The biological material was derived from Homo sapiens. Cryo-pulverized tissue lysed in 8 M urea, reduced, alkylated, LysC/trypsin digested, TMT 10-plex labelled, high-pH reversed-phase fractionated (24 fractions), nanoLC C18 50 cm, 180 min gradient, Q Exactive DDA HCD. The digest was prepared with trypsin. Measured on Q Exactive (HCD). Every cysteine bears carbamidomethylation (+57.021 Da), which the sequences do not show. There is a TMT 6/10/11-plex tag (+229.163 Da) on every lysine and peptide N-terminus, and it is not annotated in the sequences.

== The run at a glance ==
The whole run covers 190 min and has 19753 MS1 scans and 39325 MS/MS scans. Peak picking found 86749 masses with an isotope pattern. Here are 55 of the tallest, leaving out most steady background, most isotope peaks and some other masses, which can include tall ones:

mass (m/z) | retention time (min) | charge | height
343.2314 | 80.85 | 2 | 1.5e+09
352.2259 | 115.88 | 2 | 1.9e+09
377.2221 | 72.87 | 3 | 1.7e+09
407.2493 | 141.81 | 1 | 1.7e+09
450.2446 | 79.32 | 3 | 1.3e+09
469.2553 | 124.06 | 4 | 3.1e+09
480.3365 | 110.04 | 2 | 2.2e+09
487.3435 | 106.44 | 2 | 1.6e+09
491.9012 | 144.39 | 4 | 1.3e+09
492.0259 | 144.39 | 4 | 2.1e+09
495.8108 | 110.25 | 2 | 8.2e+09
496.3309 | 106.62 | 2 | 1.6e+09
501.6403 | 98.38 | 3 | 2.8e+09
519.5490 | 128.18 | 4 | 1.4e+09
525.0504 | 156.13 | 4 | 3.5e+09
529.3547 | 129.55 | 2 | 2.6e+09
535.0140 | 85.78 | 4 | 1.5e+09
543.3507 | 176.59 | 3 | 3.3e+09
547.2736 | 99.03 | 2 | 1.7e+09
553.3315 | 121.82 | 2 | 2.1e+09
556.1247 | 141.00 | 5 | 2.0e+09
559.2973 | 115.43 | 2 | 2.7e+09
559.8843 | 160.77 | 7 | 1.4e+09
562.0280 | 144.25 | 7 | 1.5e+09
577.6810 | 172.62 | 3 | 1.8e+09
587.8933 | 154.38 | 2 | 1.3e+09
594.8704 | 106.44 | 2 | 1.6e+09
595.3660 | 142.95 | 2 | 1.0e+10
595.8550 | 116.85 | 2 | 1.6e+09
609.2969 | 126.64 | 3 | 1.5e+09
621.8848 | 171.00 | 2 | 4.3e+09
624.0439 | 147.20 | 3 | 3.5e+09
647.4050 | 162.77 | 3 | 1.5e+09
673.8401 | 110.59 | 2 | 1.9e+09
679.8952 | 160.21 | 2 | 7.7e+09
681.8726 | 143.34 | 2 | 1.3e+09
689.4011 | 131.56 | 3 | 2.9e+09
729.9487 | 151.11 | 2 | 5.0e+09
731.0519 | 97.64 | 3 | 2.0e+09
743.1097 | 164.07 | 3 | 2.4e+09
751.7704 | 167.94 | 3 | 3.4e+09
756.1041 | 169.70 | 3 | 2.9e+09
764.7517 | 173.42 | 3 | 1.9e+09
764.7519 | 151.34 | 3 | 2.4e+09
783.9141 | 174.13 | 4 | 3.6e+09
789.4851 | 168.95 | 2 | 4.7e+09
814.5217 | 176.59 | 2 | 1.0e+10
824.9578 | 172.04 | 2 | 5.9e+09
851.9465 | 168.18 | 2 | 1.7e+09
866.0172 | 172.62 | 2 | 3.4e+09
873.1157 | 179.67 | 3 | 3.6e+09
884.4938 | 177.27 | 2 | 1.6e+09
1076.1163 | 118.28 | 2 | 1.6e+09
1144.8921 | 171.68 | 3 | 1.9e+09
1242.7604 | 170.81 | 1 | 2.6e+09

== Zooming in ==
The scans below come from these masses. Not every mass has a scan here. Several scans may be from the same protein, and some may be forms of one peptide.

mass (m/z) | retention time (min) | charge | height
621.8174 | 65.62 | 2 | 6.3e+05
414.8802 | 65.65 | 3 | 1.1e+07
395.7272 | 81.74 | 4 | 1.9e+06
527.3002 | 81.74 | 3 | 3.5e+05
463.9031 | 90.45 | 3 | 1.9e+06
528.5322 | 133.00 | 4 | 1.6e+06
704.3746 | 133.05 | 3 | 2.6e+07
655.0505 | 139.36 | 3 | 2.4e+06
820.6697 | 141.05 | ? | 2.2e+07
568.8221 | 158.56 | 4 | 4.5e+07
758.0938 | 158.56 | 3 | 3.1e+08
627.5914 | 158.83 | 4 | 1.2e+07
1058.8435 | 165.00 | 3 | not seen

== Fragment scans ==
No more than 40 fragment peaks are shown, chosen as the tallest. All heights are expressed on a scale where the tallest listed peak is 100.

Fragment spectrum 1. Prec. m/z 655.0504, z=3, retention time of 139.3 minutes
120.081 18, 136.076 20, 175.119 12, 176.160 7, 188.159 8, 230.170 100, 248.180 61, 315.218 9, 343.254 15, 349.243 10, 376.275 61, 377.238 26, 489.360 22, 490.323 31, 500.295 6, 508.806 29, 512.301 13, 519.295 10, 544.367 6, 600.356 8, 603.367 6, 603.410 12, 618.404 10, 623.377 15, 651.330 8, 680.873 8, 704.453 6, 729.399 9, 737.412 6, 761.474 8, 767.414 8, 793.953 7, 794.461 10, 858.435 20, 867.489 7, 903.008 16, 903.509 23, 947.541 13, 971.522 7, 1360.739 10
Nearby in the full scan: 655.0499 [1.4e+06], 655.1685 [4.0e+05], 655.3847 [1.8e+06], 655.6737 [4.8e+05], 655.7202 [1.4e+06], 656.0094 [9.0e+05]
Matches:
1. FLITGADQNRELK	0.99
Peak assignments:
120.081 18 "Imm-F", 136.076 20 "unknown", 175.119 12 "unknown", 176.160 7 "unknown", 188.159 8 "unknown", 230.170 100 "whole tag", 248.180 61 "unknown", 315.218 9 "unknown", 343.254 15 "unknown", 349.243 10 "a1", 376.275 61 "y1", 377.238 26 "b1", 489.360 22 "y2", 490.323 31 "b2", 500.295 6 "y6-NH3 2+", 508.806 29 "y6 2+", 512.301 13 "unknown", 519.295 10 "unknown", 544.367 6 "unknown", 600.356 8 "unknown", 603.367 6 "unknown", 603.410 12 "b3", 618.404 10 "y3", 623.377 15 "unknown", 651.330 8 "unknown", 680.873 8 "y10 2+", 704.453 6 "b4", 729.399 9 "unknown", 737.412 6 "y11 2+", 761.474 8 "b5", 767.414 8 "unknown", 793.953 7 "y12 2+", 794.461 10 "y12 2+ M+1", 858.435 20 "unknown", 867.489 7 "unknown", 903.008 16 "unknown", 903.509 23 "unknown", 947.541 13 "b7", 971.522 7 "unknown", 1360.739 10 "y10"

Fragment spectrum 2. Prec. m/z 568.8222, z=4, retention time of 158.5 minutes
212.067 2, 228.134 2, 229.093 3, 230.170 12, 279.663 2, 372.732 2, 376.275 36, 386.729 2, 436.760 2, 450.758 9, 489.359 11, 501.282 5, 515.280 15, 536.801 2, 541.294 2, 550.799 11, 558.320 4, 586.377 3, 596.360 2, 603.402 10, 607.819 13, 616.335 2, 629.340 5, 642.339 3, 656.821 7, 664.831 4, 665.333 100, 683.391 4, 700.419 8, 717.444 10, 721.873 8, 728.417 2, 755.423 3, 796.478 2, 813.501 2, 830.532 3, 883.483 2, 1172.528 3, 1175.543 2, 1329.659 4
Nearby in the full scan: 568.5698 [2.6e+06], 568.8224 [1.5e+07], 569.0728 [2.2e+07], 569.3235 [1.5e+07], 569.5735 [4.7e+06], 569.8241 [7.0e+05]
Matches:
1. GRDTLQEANDILNNLK	0.99
Peak assignments:
212.067 2 "unknown", 228.134 2 "LN internal", 229.093 3 "NN internal", 230.170 12 "whole tag", 279.663 2 "b3 2+", 372.732 2 "unknown", 376.275 36 "y1", 386.729 2 "b5 2+", 436.760 2 "unknown", 450.758 9 "b6 2+", 489.359 11 "y2", 501.282 5 "unknown", 515.280 15 "b7 2+", 536.801 2 "unknown", 541.294 2 "b3-NH3", 550.799 11 "b8 2+", 558.320 4 "b3", 586.377 3 "y3-NH3", 596.360 2 "unknown", 603.402 10 "y3", 607.819 13 "b9 2+", 616.335 2 "unknown", 629.340 5 "unknown", 642.339 3 "b4-NH3", 656.821 7 "b10-NH3 2+", 664.831 4 "unknown", 665.333 100 "b10 2+", 683.391 4 "unknown", 700.419 8 "y4-NH3", 717.444 10 "y4", 721.873 8 "b11 2+", 728.417 2 "unknown", 755.423 3 "b5-NH3", 796.478 2 "unknown", 813.501 2 "y5-NH3", 830.532 3 "y5", 883.483 2 "b6-NH3", 1172.528 3 "unknown", 1175.543 2 "unknown", 1329.659 4 "b10"

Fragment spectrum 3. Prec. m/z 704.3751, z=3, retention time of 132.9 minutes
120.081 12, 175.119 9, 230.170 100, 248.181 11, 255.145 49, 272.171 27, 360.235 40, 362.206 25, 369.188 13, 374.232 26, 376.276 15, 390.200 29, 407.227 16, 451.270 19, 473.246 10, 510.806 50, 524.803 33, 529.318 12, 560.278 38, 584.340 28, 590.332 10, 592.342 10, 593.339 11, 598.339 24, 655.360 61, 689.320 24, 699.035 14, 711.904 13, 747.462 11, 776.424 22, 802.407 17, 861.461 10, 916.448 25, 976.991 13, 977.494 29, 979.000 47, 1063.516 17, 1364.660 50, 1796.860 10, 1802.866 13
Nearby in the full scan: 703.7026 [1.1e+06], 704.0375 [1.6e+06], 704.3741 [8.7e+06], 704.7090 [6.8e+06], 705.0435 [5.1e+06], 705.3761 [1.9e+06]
Matches:
1. CKPGFFNLESSNPR	0.99
Peak assignments:
120.081 12 "Imm-F", 175.119 9 "y1", 230.170 100 "whole tag", 248.181 11 "unknown", 255.145 49 "y2-NH3", 272.171 27 "y2", 360.235 40 "unknown", 362.206 25 "a1", 369.188 13 "y3-NH3", 374.232 26 "b2 2+", 376.276 15 "unknown", 390.200 29 "b1", 407.227 16 "unknown", 451.270 19 "b4 2+", 473.246 10 "y4", 510.806 50 "unknown", 524.803 33 "b5 2+", 529.318 12 "unknown", 560.278 38 "y5", 584.340 28 "unknown", 590.332 10 "unknown", 592.342 10 "unknown", 593.339 11 "unknown", 598.339 24 "b6 2+", 655.360 61 "b7 2+", 689.320 24 "y6", 699.035 14 "unknown", 711.904 13 "b8 2+", 747.462 11 "b2", 776.424 22 "b9 2+", 802.407 17 "y7", 861.461 10 "y13 2+", 916.448 25 "y8", 976.991 13 "unknown", 977.494 29 "unknown", 979.000 47 "unknown", 1063.516 17 "y9", 1364.660 50 "y12", 1796.860 10 "unknown", 1802.866 13 "unknown"

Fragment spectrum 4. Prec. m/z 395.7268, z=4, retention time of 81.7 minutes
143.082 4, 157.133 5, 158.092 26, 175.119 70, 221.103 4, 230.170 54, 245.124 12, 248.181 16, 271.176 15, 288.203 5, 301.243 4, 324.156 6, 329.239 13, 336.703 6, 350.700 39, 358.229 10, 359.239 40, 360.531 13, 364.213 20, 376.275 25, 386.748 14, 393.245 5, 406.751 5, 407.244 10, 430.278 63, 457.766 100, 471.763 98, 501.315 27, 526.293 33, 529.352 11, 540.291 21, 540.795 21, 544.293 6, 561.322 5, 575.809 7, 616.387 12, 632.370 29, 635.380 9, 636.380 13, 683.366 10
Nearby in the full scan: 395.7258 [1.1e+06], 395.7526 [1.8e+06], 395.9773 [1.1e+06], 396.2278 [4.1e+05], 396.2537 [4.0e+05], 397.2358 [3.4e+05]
Matches:
1. QGERLEHAAALR	0.99
Peak assignments:
143.082 4 "AA internal", 157.133 5 "unknown", 158.092 26 "y1-NH3", 175.119 70 "y1", 221.103 4 "unknown", 230.170 54 "whole tag", 245.124 12 "unknown", 248.181 16 "unknown", 271.176 15 "y2-NH3", 288.203 5 "y2", 301.243 4 "unknown", 324.156 6 "unknown", 329.239 13 "unknown", 336.703 6 "unknown", 350.700 39 "b4 2+", 358.229 10 "b1", 359.239 40 "y3", 360.531 13 "b7 3+", 364.213 20 "unknown", 376.275 25 "unknown", 386.748 14 "unknown", 393.245 5 "unknown", 406.751 5 "unknown", 407.244 10 "b5 2+", 430.278 63 "y4", 457.766 100 "unknown", 471.763 98 "b6 2+", 501.315 27 "y5", 526.293 33 "unknown", 529.352 11 "unknown", 540.291 21 "b7 2+", 540.795 21 "b7 2+ M+1", 544.293 6 "b3", 561.322 5 "unknown", 575.809 7 "b8 2+", 616.387 12 "unknown", 632.370 29 "unknown", 635.380 9 "unknown", 636.380 13 "unknown", 683.366 10 "b4-NH3"

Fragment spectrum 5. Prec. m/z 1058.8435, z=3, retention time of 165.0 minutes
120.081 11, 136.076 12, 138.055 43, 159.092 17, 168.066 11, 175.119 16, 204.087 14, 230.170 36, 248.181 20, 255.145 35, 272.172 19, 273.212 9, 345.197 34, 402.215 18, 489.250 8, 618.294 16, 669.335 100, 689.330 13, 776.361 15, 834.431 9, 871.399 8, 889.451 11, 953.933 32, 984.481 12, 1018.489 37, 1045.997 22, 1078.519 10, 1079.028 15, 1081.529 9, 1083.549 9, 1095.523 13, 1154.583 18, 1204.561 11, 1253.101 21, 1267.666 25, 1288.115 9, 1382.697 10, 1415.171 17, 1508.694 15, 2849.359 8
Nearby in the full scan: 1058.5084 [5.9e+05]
Matches:
1. DGSEASLEWSSERQDIAVISDSYFPR at M+1	0.99
Peak assignments:
120.081 11 "Imm-F", 136.076 12 "Imm-Y", 138.055 43 "unknown", 159.092 17 "Imm-W", 168.066 11 "unknown", 175.119 16 "y1", 204.087 14 "unknown", 230.170 36 "whole tag", 248.181 20 "unknown", 255.145 35 "y2-NH3", 272.172 19 "y2", 273.212 9 "unknown", 345.197 34 "b1", 402.215 18 "b2", 489.250 8 "b3", 618.294 16 "b4", 669.335 100 "y5", 689.330 13 "b5", 776.361 15 "b6", 834.431 9 "unknown", 871.399 8 "y7", 889.451 11 "b7", 953.933 32 "b15 2+", 984.481 12 "y8", 1018.489 37 "b8", 1045.997 22 "b17 2+", 1078.519 10 "y18 2+", 1079.028 15 "y18 2+ M+1", 1081.529 9 "unknown", 1083.549 9 "y9", 1095.523 13 "b18 2+", 1154.583 18 "y10", 1204.561 11 "b9", 1253.101 21 "b21 2+", 1267.666 25 "y11", 1288.115 9 "unknown", 1382.697 10 "y12", 1415.171 17 "y25 2+", 1508.694 15 "unknown", 2849.359 8 "unknown"

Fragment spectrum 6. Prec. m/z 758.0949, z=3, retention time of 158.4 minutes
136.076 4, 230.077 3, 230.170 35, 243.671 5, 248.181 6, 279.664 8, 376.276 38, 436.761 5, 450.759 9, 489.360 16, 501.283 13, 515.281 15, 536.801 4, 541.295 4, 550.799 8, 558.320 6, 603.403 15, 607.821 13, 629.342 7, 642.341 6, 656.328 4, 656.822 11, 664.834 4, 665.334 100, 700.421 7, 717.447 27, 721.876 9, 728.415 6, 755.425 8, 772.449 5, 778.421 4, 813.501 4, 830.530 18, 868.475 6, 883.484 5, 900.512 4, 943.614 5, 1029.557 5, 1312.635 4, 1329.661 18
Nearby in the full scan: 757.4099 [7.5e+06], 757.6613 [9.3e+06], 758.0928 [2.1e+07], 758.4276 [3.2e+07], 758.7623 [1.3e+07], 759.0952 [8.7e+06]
The same neutral mass as scan 2, at another charge and at about the same time. The peaks in common include scan 2's b10, b10 2+, b11 2+, y1, y2, y3, y4 and y5.
Matches:
1. GRDTLQEANDILNNLK	0.99
Peak assignments:
136.076 4 "unknown", 230.077 3 "ND internal", 230.170 35 "whole tag", 243.671 5 "unknown", 248.181 6 "unknown", 279.664 8 "b3 2+", 376.276 38 "y1", 436.761 5 "unknown", 450.759 9 "b6 2+", 489.360 16 "y2", 501.283 13 "unknown", 515.281 15 "b7 2+", 536.801 4 "unknown", 541.295 4 "b3-NH3", 550.799 8 "b8 2+", 558.320 6 "b3", 603.403 15 "y3", 607.821 13 "b9 2+", 629.342 7 "unknown", 642.341 6 "b4-NH3", 656.328 4 "b10-H2O 2+", 656.822 11 "b10-NH3 2+", 664.834 4 "unknown", 665.334 100 "b10 2+", 700.421 7 "y4-NH3", 717.447 27 "y4", 721.876 9 "b11 2+", 728.415 6 "unknown", 755.425 8 "b5-NH3", 772.449 5 "b5", 778.421 4 "b12 2+", 813.501 4 "y5-NH3", 830.530 18 "y5", 868.475 6 "unknown", 883.484 5 "b6-NH3", 900.512 4 "b6", 943.614 5 "y6", 1029.557 5 "b7", 1312.635 4 "b10-NH3", 1329.661 18 "b10"

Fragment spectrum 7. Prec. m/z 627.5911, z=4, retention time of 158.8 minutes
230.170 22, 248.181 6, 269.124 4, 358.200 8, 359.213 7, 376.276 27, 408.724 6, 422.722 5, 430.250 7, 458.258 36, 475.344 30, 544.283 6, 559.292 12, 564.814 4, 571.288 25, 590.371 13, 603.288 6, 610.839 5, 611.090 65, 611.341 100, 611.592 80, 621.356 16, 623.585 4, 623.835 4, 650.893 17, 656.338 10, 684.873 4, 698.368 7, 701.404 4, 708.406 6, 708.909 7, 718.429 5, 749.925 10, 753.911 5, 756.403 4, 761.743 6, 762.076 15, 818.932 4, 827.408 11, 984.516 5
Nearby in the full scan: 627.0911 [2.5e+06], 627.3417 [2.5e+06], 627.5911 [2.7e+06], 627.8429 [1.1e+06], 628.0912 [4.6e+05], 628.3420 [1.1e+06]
Matches:
1. EAEREVM[+15.9949]DLLREAQDVK at M+2	0.99
Peak assignments:
230.170 22 "whole tag", 248.181 6 "unknown", 269.124 4 "unknown", 358.200 8 "b4 2+", 359.213 7 "b1", 376.276 27 "y1", 408.724 6 "unknown", 422.722 5 "b5 2+", 430.250 7 "b2", 458.258 36 "unknown", 475.344 30 "y2", 544.283 6 "unknown", 559.292 12 "b3", 564.814 4 "unknown", 571.288 25 "unknown", 590.371 13 "y3", 603.288 6 "b8 2+", 610.839 5 "unknown", 611.090 65 "parent-CH4SO 4+", 611.341 100 "parent-CH4SO 4+ M+1", 611.592 80 "parent-CH4SO 4+ M+2", 621.356 16 "unknown", 623.585 4 "unknown", 623.835 4 "unknown", 650.893 17 "y9 2+", 656.338 10 "unknown", 684.873 4 "unknown", 698.368 7 "b4-NH3", 701.404 4 "y4-NH3", 708.406 6 "y10 2+", 708.909 7 "y10 2+ M+1", 718.429 5 "y4", 749.925 10 "unknown", 753.911 5 "unknown", 756.403 4 "unknown", 761.743 6 "unknown", 762.076 15 "unknown", 818.932 4 "unknown", 827.408 11 "b5-NH3", 984.516 5 "unknown"

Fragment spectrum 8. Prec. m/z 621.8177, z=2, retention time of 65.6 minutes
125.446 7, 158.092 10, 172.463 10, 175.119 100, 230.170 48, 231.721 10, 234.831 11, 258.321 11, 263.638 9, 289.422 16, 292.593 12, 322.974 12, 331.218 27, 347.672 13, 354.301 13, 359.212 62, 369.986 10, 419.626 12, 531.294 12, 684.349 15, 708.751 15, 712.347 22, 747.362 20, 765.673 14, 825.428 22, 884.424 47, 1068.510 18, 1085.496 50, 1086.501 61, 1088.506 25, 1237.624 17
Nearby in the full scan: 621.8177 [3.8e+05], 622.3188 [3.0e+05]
Matches:
1. EHSELQDR	0.95
Peak assignments:
125.446 7 "unknown", 158.092 10 "y1-NH3", 172.463 10 "unknown", 175.119 100 "y1", 230.170 48 "whole tag", 231.721 10 "unknown", 234.831 11 "unknown", 258.321 11 "unknown", 263.638 9 "unknown", 289.422 16 "unknown", 292.593 12 "unknown", 322.974 12 "unknown", 331.218 27 "a1", 347.672 13 "b4-H2O 2+", 354.301 13 "unknown", 359.212 62 "b1", 369.986 10 "unknown", 419.626 12 "unknown", 531.294 12 "y4", 684.349 15 "a4", 708.751 15 "unknown", 712.347 22 "b4", 747.362 20 "y6", 765.673 14 "unknown", 825.428 22 "b5", 884.424 47 "y7", 1068.510 18 "b7", 1085.496 50 "unknown", 1086.501 61 "unknown", 1088.506 25 "unknown", 1237.624 17 "unknown"

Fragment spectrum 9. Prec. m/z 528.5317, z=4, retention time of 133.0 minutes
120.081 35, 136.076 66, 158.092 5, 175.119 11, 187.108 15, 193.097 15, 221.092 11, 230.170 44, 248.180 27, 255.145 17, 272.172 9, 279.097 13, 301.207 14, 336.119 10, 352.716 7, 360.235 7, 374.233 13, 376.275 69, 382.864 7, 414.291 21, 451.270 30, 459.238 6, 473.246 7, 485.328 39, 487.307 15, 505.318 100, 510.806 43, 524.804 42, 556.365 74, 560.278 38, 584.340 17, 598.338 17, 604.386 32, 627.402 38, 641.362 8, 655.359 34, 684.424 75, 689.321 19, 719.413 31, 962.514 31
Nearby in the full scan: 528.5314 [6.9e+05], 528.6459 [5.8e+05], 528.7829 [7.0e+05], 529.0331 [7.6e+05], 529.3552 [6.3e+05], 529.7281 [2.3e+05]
The same neutral mass as scan 3, at another charge and at about the same time. Shared peaks include that scan's b5 2+, b6 2+, b7 2+, y1, y2, y4, y5 and y6.
Matches:
1. CKPGFFNLESSNPR	0.99
Peak assignments:
120.081 35 "Imm-F", 136.076 66 "unknown", 158.092 5 "y1-NH3", 175.119 11 "y1", 187.108 15 "unknown", 193.097 15 "unknown", 221.092 11 "unknown", 230.170 44 "whole tag", 248.180 27 "unknown", 255.145 17 "y2-NH3", 272.172 9 "y2", 279.097 13 "unknown", 301.207 14 "unknown", 336.119 10 "unknown", 352.716 7 "unknown", 360.235 7 "unknown", 374.233 13 "b2 2+", 376.275 69 "unknown", 382.864 7 "unknown", 414.291 21 "unknown", 451.270 30 "b4 2+", 459.238 6 "unknown", 473.246 7 "y4", 485.328 39 "unknown", 487.307 15 "unknown", 505.318 100 "unknown", 510.806 43 "unknown", 524.804 42 "b5 2+", 556.365 74 "unknown", 560.278 38 "y5", 584.340 17 "unknown", 598.338 17 "b6 2+", 604.386 32 "unknown", 627.402 38 "unknown", 641.362 8 "unknown", 655.359 34 "b7 2+", 684.424 75 "unknown", 689.321 19 "y6", 719.413 31 "unknown", 962.514 31 "unknown"

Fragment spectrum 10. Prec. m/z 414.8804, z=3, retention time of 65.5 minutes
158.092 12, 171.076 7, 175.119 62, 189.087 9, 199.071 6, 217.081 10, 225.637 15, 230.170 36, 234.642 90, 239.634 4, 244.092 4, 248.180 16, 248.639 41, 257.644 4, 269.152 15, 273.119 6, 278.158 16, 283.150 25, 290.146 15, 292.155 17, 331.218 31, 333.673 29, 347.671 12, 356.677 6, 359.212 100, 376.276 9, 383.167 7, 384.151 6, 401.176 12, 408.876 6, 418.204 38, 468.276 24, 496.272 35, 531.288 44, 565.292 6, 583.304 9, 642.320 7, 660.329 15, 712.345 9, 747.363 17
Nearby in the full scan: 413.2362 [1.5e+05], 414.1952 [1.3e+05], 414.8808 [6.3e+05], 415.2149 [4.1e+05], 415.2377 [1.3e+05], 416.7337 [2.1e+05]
The same neutral mass as scan 8, in a different charge state and at about the same time. Recurring here: scan 8's b1, b4, y1, y4 and y6.
Matches:
1. EHSELQDR	0.99
Peak assignments:
158.092 12 "y1-NH3", 171.076 7 "unknown", 175.119 62 "y1", 189.087 9 "SE-CO internal", 199.071 6 "SE-H2O internal", 217.081 10 "SE internal", 225.637 15 "unknown", 230.170 36 "whole tag", 234.642 90 "unknown", 239.634 4 "b2-H2O 2+", 244.092 4 "QD internal", 248.180 16 "unknown", 248.639 41 "b2 2+", 257.644 4 "unknown", 269.152 15 "unknown", 273.119 6 "y2-NH3", 278.158 16 "unknown", 283.150 25 "b3-H2O 2+", 290.146 15 "y2", 292.155 17 "b3 2+", 331.218 31 "a1", 333.673 29 "unknown", 347.671 12 "b4-H2O 2+", 356.677 6 "b4 2+", 359.212 100 "b1", 376.276 9 "unknown", 383.167 7 "unknown", 384.151 6 "unknown", 401.176 12 "y3-NH3", 408.876 6 "parent-H2O 3+", 418.204 38 "y3", 468.276 24 "a2", 496.272 35 "b2", 531.288 44 "y4", 565.292 6 "b3-H2O", 583.304 9 "b3", 642.320 7 "y5-H2O", 660.329 15 "y5", 712.345 9 "b4", 747.363 17 "y6"

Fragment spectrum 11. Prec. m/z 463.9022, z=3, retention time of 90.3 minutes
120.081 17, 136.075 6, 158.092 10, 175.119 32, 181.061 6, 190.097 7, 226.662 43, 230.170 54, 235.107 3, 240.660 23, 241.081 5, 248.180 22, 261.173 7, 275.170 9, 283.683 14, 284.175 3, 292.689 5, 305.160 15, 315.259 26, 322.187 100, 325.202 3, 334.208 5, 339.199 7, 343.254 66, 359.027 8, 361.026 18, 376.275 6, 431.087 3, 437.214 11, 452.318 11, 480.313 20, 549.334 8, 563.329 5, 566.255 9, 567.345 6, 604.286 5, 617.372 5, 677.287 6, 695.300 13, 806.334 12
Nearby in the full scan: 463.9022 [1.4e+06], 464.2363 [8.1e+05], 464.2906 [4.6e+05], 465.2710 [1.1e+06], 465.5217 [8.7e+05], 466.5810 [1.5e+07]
Matches:
1. LHSQEEDFR	0.99
Peak assignments:
120.081 17 "Imm-F", 136.075 6 "unknown", 158.092 10 "y1-NH3", 175.119 32 "y1", 181.061 6 "unknown", 190.097 7 "unknown", 226.662 43 "unknown", 230.170 54 "whole tag", 235.107 3 "unknown", 240.660 23 "b2 2+", 241.081 5 "unknown", 248.180 22 "unknown", 261.173 7 "unknown", 275.170 9 "b3-H2O 2+", 283.683 14 "unknown", 284.175 3 "b3 2+", 292.689 5 "unknown", 305.160 15 "y2-NH3", 315.259 26 "a1", 322.187 100 "y2", 325.202 3 "unknown", 334.208 5 "unknown", 339.199 7 "b4-H2O 2+", 343.254 66 "b1", 359.027 8 "unknown", 361.026 18 "unknown", 376.275 6 "unknown", 431.087 3 "unknown", 437.214 11 "y3", 452.318 11 "a2", 480.313 20 "b2", 549.334 8 "b3-H2O", 563.329 5 "unknown", 566.255 9 "y4", 567.345 6 "b3", 604.286 5 "unknown", 617.372 5 "unknown", 677.287 6 "y5-H2O", 695.300 13 "y5", 806.334 12 "y6-NH3"

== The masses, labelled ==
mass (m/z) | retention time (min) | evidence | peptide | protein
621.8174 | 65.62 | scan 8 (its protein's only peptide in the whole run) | EHSELQDR | BCAP29 (rests on one peptide)
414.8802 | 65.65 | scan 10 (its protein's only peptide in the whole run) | EHSELQDR | BCAP29 (rests on one peptide)
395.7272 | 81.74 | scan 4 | QGERLEHAAALR | GRIPAP1
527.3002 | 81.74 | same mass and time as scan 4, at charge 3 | QGERLEHAAALR | GRIPAP1
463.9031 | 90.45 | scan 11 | LHSQEEDFR | GRIPAP1
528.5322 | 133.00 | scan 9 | CKPGFFNLESSNPR | LAMC1
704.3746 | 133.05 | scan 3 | CKPGFFNLESSNPR | LAMC1
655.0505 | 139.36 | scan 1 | FLITGADQNRELK | EDC4
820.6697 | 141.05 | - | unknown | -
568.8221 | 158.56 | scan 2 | GRDTLQEANDILNNLK | LAMC1
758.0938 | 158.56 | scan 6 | GRDTLQEANDILNNLK | LAMC1
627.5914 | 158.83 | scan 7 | EAEREVM[+15.9949]DLLREAQDVK at M+2 | LAMC1
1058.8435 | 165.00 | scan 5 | DGSEASLEWSSERQDIAVISDSYFPR at M+1 | LAMC1

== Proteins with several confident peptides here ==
- Scans 2, 3, 5, 6, 7 and 9: 4 peptides of Laminin subunit gamma-1 (LAMC1, P11047). These scans cover residues 477-490, 532-557, 1077-1093 and 1356-1371 of its 1609 residues.
- Scans 4 and 11: 2 peptides of GRIP1-associated protein 1 (GRIPAP1, Q4V328). These scans cover residues 82-90 and 300-311 of its 841 residues.